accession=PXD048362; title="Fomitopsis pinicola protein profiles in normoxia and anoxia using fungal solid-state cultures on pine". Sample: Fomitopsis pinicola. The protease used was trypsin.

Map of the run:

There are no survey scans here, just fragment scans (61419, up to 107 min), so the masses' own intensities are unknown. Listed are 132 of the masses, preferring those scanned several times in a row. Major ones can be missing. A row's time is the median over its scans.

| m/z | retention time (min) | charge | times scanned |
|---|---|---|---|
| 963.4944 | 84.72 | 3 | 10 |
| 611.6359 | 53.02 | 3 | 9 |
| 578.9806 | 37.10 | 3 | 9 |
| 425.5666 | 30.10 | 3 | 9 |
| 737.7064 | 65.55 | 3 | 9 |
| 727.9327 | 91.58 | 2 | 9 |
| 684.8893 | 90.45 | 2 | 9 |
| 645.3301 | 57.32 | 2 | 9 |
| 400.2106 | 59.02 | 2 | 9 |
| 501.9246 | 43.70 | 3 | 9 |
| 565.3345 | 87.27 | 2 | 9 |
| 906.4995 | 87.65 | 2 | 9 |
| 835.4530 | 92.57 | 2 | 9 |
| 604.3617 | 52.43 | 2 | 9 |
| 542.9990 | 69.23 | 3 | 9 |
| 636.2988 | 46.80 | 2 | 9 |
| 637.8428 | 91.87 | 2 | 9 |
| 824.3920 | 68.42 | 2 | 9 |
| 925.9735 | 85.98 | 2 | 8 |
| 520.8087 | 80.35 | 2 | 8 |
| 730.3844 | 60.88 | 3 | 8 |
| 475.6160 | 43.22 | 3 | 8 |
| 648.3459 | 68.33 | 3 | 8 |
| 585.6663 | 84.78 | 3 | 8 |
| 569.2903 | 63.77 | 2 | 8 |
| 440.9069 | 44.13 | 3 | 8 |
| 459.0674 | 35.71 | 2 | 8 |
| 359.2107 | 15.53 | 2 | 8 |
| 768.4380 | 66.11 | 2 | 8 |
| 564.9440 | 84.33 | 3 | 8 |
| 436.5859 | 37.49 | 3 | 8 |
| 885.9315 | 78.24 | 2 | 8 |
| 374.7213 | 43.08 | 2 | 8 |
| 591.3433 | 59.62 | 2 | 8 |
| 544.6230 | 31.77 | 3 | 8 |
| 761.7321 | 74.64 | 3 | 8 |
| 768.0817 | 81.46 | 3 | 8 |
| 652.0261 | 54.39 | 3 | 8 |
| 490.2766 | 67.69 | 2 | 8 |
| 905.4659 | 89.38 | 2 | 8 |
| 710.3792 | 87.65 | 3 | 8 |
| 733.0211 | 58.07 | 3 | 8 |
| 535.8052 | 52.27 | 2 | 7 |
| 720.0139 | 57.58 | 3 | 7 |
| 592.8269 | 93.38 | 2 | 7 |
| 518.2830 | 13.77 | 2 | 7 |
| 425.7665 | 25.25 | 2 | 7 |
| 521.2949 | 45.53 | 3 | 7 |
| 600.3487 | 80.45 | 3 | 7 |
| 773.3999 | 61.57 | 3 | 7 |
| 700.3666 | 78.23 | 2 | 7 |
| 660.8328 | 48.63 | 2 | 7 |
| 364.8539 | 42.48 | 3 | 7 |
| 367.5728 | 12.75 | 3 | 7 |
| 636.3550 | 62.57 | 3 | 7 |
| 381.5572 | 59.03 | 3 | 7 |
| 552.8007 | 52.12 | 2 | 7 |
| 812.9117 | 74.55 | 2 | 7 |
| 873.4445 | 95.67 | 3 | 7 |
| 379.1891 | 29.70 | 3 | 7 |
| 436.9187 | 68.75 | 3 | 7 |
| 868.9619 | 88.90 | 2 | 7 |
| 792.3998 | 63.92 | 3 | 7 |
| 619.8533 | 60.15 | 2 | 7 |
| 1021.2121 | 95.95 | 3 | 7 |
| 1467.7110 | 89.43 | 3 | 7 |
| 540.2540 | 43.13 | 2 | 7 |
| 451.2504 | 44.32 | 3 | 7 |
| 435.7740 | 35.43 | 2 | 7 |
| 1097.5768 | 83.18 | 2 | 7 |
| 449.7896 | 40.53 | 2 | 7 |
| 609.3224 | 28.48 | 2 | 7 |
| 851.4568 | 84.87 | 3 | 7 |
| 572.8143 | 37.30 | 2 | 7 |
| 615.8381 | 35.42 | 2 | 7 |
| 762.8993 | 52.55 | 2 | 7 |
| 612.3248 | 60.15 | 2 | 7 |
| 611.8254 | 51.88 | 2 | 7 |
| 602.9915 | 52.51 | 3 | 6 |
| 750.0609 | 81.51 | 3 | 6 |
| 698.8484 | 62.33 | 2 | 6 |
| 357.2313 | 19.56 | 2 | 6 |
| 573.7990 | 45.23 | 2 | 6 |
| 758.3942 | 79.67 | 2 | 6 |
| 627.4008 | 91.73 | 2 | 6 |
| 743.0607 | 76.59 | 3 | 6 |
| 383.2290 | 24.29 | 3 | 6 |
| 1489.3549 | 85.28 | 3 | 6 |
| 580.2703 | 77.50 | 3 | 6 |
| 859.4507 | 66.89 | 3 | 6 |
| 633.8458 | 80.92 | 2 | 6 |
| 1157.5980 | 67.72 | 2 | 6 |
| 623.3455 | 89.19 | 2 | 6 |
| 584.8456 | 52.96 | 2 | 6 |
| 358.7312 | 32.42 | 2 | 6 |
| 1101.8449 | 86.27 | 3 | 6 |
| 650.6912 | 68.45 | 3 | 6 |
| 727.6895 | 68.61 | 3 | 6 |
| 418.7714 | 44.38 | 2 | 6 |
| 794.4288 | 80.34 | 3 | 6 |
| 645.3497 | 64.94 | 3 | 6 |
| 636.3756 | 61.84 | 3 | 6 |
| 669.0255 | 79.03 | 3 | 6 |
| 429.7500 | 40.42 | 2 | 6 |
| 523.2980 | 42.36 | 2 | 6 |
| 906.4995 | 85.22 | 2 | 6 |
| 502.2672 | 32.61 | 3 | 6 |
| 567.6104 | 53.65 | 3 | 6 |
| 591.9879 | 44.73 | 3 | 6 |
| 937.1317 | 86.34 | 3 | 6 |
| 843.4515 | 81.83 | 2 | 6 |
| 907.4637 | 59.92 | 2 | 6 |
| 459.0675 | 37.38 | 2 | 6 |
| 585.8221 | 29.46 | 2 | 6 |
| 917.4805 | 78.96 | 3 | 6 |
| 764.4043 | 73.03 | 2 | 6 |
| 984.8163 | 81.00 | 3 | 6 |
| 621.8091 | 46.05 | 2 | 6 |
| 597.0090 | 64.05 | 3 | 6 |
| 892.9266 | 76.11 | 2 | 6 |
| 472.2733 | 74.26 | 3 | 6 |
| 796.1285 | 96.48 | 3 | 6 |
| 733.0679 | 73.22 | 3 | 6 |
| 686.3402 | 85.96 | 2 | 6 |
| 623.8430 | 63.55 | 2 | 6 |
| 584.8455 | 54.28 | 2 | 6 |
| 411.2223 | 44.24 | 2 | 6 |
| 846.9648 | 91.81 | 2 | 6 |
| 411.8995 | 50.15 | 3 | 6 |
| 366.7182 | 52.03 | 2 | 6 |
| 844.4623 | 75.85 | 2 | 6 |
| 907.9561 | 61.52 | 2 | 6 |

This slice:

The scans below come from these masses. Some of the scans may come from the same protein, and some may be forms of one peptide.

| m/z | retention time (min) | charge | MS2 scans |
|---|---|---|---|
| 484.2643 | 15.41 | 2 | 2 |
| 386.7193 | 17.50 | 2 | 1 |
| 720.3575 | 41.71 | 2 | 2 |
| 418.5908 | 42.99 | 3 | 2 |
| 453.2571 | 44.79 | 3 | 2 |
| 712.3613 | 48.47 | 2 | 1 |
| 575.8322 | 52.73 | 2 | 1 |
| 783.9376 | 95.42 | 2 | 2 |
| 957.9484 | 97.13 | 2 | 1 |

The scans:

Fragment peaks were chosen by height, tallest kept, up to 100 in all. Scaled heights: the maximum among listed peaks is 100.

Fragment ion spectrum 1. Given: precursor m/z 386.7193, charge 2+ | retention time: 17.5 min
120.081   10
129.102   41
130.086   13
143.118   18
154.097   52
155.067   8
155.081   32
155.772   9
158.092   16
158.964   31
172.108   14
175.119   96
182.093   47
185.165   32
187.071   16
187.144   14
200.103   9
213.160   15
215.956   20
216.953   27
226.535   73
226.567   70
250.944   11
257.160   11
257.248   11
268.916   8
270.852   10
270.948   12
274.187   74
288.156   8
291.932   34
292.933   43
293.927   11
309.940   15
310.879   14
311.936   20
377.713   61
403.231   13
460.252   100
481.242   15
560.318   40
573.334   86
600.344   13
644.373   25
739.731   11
First choice: QALGEVR [very high]
Source protein: Imidazoleglycerol-phosphate dehydratase (DAEQUDRAFT_343695, A0A165PGE6, Daedalea quercina)
Peak assignments: 175.119 y1 | 274.187 y2 | 403.231 y3 | 460.252 y4 | 573.334 y5 | 644.373 y6 | 200.103 b2 | 158.092 y1-17 | 257.160 y2-17 | 182.093 b2-18 | 481.242 b5-18 | 172.108 a2 | 377.713 precursor-18^2+ | 187.071 int. GE

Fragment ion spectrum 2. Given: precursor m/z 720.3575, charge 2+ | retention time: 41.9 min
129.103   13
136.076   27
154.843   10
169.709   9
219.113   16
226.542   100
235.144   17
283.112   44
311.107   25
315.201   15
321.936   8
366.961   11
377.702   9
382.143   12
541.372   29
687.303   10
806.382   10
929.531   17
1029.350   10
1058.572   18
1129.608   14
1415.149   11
First choice: M[+15.9949]YAEGTTEPLLAK [high]
Source protein: NADP-dependent oxidoreductase domain-containing protein (FOMPIDRAFT_1044483, S8FY28, Fomitopsis schrenkii)
Peak assignments: 541.372 y5 | 929.531 y9 | 1058.572 y10 | 1129.608 y11 | 311.107 b2 | 382.143 b3 | 129.103 y1-18 | 283.112 a2 | 136.076 imm Y

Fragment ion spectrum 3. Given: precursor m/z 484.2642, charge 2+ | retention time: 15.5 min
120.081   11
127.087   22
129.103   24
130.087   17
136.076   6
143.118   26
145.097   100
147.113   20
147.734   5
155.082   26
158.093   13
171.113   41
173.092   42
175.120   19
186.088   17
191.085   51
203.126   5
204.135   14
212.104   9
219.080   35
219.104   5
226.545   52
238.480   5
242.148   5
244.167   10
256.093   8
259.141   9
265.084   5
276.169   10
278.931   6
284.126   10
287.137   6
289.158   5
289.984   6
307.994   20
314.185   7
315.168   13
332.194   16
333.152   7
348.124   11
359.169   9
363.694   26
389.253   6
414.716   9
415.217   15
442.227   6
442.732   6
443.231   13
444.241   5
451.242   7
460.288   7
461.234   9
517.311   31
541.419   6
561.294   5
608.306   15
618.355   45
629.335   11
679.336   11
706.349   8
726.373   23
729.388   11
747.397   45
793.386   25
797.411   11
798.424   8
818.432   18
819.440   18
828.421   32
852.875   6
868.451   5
First choice: VAAPNAEAPK [very high]
Source protein: NADP-dependent oxidoreductase domain-containing protein (FOMPIDRAFT_1044483, S8FY28, Fomitopsis schrenkii)
Peak assignments: 147.113 y1 | 244.167 y2 | 444.241 y4 | 629.335 y6 | 315.168 y6^2+ | 726.373 y7 | 363.694 y7^2+ | 797.411 y8 | 868.451 y9 | 171.113 b2 | 242.148 b3 | 129.103 y1-18 | 130.087 y1-17 | 706.349 b8-18 | 143.118 a2
Probably co-isolated: M[+15.9949]AETGALTR, charge 2, m/z 483.24; its peaks: 175.120 y1 | 219.080 b2 | 276.169 y2 | 348.124 b3 | 389.253 y3 | 460.288 y4 | 517.311 y5 | 618.355 y6 | 747.397 y7

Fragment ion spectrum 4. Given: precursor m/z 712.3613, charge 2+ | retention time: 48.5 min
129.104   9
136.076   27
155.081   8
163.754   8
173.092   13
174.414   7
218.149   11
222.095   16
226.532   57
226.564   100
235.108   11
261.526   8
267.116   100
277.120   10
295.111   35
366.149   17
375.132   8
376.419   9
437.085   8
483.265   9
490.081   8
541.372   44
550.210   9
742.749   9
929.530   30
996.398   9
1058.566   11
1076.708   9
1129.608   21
Relative to scan 2, the neutral mass is about 15.99 Da lighter. Recurring here: scan 2's y5, y9, y10 and y11. Shifted by that mass: scan 2's b2 to 295.111, b3 to 366.149.
First choice: MYAEGTTEPLLAK [high]
Source protein: NADP-dependent oxidoreductase domain-containing protein (FOMPIDRAFT_1044483, S8FY28, Fomitopsis schrenkii)
Peak assignments: 218.149 y2 | 541.372 y5 | 929.530 y9 | 1058.566 y10 | 1129.608 y11 | 295.111 b2 | 366.149 b3 | 129.104 y1-18 | 267.116 a2 | 235.108 int. YA | 136.076 imm Y

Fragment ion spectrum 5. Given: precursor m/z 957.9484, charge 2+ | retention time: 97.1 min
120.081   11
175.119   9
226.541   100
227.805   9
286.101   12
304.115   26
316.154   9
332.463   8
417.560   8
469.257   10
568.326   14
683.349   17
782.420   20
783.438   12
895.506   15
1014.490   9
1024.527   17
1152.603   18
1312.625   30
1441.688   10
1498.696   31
First choice: TSDIGEC[+57.0215]QEIVDVFFR [very high]
Source protein: NADP-dependent oxidoreductase domain-containing protein (FOMPIDRAFT_1044483, S8FY28, Fomitopsis schrenkii)
Peak assignments: 175.119 y1 | 469.257 y3 | 568.326 y4 | 683.349 y5 | 782.420 y6 | 895.506 y7 | 1152.603 y9 | 1312.625 y10 | 1441.688 y11 | 1498.696 y12 | 304.115 b3 | 286.101 b3-18 | 120.081 imm F

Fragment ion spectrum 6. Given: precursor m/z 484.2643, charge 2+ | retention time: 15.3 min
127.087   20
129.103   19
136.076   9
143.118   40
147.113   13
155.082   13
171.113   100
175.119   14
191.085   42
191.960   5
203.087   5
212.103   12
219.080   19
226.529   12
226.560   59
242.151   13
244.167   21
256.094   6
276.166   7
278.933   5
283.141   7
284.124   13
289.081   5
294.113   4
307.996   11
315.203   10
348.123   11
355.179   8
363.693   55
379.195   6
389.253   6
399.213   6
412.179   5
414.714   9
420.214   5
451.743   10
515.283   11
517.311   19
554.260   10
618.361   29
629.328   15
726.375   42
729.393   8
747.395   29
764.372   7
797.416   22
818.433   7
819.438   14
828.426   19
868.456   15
The same precursor as scan 3 and at about the same time. Shared peaks include scan 3's b3, y1, y2, y6, y7, y7^2+, y8 and y9.
First choice: VAAPNAEAPK [very high]
Source protein: NADP-dependent oxidoreductase domain-containing protein (FOMPIDRAFT_1044483, S8FY28, Fomitopsis schrenkii)
Peak assignments: 147.113 y1 | 244.167 y2 | 315.203 y3 | 515.283 y5 | 629.328 y6 | 726.375 y7 | 363.693 y7^2+ | 797.416 y8 | 399.213 y8^2+ | 868.456 y9 | 171.113 b2 | 242.151 b3 | 129.103 y1-18 | 355.179 y7-17^2+ | 143.118 a2 | 212.103 int. PN | 283.141 int. APN
Probably co-isolated: M[+15.9949]AETGALTR, charge 2, m/z 483.24; its peaks: 175.119 y1 | 219.080 b2 | 276.166 y2 | 348.123 b3 | 389.253 y3 | 517.311 y5 | 618.361 y6 | 747.395 y7 | 818.433 y8

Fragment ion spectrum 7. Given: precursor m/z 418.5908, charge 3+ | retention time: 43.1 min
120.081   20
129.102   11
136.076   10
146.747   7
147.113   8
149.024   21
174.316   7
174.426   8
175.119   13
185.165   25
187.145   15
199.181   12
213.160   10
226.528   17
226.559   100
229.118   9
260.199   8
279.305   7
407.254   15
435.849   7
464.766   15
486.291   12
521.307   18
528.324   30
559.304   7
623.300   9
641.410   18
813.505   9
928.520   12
First choice: unidentified

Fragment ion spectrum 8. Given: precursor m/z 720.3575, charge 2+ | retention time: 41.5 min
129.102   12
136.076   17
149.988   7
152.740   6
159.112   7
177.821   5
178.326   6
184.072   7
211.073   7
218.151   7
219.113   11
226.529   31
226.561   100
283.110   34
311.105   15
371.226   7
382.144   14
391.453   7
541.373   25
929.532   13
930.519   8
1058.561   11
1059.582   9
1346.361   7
Same precursor as scan 2 and at about the same time. Shared peaks include that scan's b2, b3, y5, y9 and y10.
First choice: M[+15.9949]YAEGTTEPLLAK [high]
Source protein: NADP-dependent oxidoreductase domain-containing protein (FOMPIDRAFT_1044483, S8FY28, Fomitopsis schrenkii)
Peak assignments: 218.151 y2 | 541.373 y5 | 929.532 y9 | 1058.561 y10 | 311.105 b2 | 382.144 b3 | 129.102 y1-18 | 283.110 a2 | 136.076 imm Y

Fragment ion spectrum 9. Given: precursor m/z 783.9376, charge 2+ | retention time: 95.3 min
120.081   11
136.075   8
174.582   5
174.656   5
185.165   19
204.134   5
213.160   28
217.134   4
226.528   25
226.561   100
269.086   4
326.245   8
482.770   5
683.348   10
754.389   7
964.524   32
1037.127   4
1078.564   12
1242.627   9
First choice: IVIYNPLAGGFFAGK [very high]
Source protein: NADP-dependent oxidoreductase domain-containing protein (FOMPIDRAFT_1044483, S8FY28, Fomitopsis schrenkii)
Peak assignments: 204.134 y2 | 683.348 y7 | 754.389 y8 | 964.524 y10 | 482.770 y10^2+ | 1078.564 y11 | 213.160 b2 | 326.245 b3 | 185.165 a2 | 120.081 imm F | 136.075 imm Y

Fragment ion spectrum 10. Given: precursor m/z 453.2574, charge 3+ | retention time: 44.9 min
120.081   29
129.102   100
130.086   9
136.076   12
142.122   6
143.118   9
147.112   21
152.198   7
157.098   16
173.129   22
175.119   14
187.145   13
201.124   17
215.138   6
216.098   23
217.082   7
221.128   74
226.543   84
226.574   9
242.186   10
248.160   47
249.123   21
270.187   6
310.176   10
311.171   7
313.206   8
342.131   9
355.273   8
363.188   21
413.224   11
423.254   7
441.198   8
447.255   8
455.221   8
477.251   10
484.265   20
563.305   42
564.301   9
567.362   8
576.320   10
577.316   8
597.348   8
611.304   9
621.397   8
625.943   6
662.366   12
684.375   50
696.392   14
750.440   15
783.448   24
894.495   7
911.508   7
First choice: LKLPDEVTVDTK [very high]
Source protein: NADP-dependent oxidoreductase domain-containing protein (FOMPIDRAFT_1044483, S8FY28, Fomitopsis schrenkii)
Peak assignments: 147.112 y1 | 248.160 y2 | 363.188 y3 | 563.305 y5 | 662.366 y6 | 242.186 b2 | 355.273 b3 | 696.392 b6 | 129.102 y1-18 | 130.086 y1-17 | 447.255 precursor-18^3+ | 342.131 int. PDE | 441.198 int. PDEV
Probably co-isolated: TFLSQVSIAHTR, charge 3, m/z 453.92; its peaks: 175.119 y1 | 249.123 b2 | 413.224 y3 | 484.265 y4 | 597.348 y5 | 684.375 y6 | 783.448 y7 | 911.508 y8

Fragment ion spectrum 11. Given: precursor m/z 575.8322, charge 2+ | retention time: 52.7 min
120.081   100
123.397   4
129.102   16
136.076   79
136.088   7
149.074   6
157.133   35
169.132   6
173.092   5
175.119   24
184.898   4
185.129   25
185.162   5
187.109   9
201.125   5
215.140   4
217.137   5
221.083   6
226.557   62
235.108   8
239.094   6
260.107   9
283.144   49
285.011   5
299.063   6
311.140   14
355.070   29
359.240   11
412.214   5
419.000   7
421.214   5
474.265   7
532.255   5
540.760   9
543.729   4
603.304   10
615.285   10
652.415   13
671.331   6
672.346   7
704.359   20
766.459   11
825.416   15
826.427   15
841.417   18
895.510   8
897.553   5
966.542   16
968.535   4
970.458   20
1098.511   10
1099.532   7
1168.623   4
First choice: ALAENPLLGPR [high]
Source protein: Uncharacterized protein (FOMPIDRAFT_1121706, S8E708, Fomitopsis schrenkii)
Peak assignments: 175.119 y1 | 652.415 y6 | 766.459 y7 | 895.510 y8 | 966.542 y9 | 185.129 b2 | 157.133 a2
Probably co-isolated: FYALMQEHTEDLAR, charge 3, m/z 575.28; its peaks: 311.140 b2 | 359.240 y3 | 474.265 y4 | 704.359 y6 | 841.417 y7 | 970.458 y8

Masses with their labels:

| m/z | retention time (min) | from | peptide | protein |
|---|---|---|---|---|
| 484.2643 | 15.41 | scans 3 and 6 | VAAPNAEAPK | NADP-dependent oxidoreductase domain-containing protein (S8FY28) |
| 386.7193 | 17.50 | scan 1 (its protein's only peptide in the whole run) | QALGEVR | Imidazoleglycerol-phosphate dehydratase (A0A165PGE6) (rests on one peptide) |
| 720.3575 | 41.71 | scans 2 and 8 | M[+15.9949]YAEGTTEPLLAK | NADP-dependent oxidoreductase domain-containing protein (S8FY28) |
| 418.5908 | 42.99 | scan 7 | no label | - |
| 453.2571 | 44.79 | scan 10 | LKLPDEVTVDTK | NADP-dependent oxidoreductase domain-containing protein (S8FY28) |
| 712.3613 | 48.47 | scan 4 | MYAEGTTEPLLAK | NADP-dependent oxidoreductase domain-containing protein (S8FY28) |
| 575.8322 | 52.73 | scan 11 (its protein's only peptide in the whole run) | ALAENPLLGPR | Uncharacterized protein (S8E708) (rests on one peptide) |
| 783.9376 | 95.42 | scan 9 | IVIYNPLAGGFFAGK | NADP-dependent oxidoreductase domain-containing protein (S8FY28) |
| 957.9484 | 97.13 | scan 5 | TSDIGEC[+57.0215]QEIVDVFFR | NADP-dependent oxidoreductase domain-containing protein (S8FY28) |

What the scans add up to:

- Scans 2, 3, 4, 5, 6, 8, 9 and 10: 5 peptides of NADP-dependent oxidoreductase domain-containing protein (FOMPIDRAFT_1044483, S8FY28, Fomitopsis schrenkii). These scans cover residues 13-28, 39-63 and 180-204 of its 311 residues.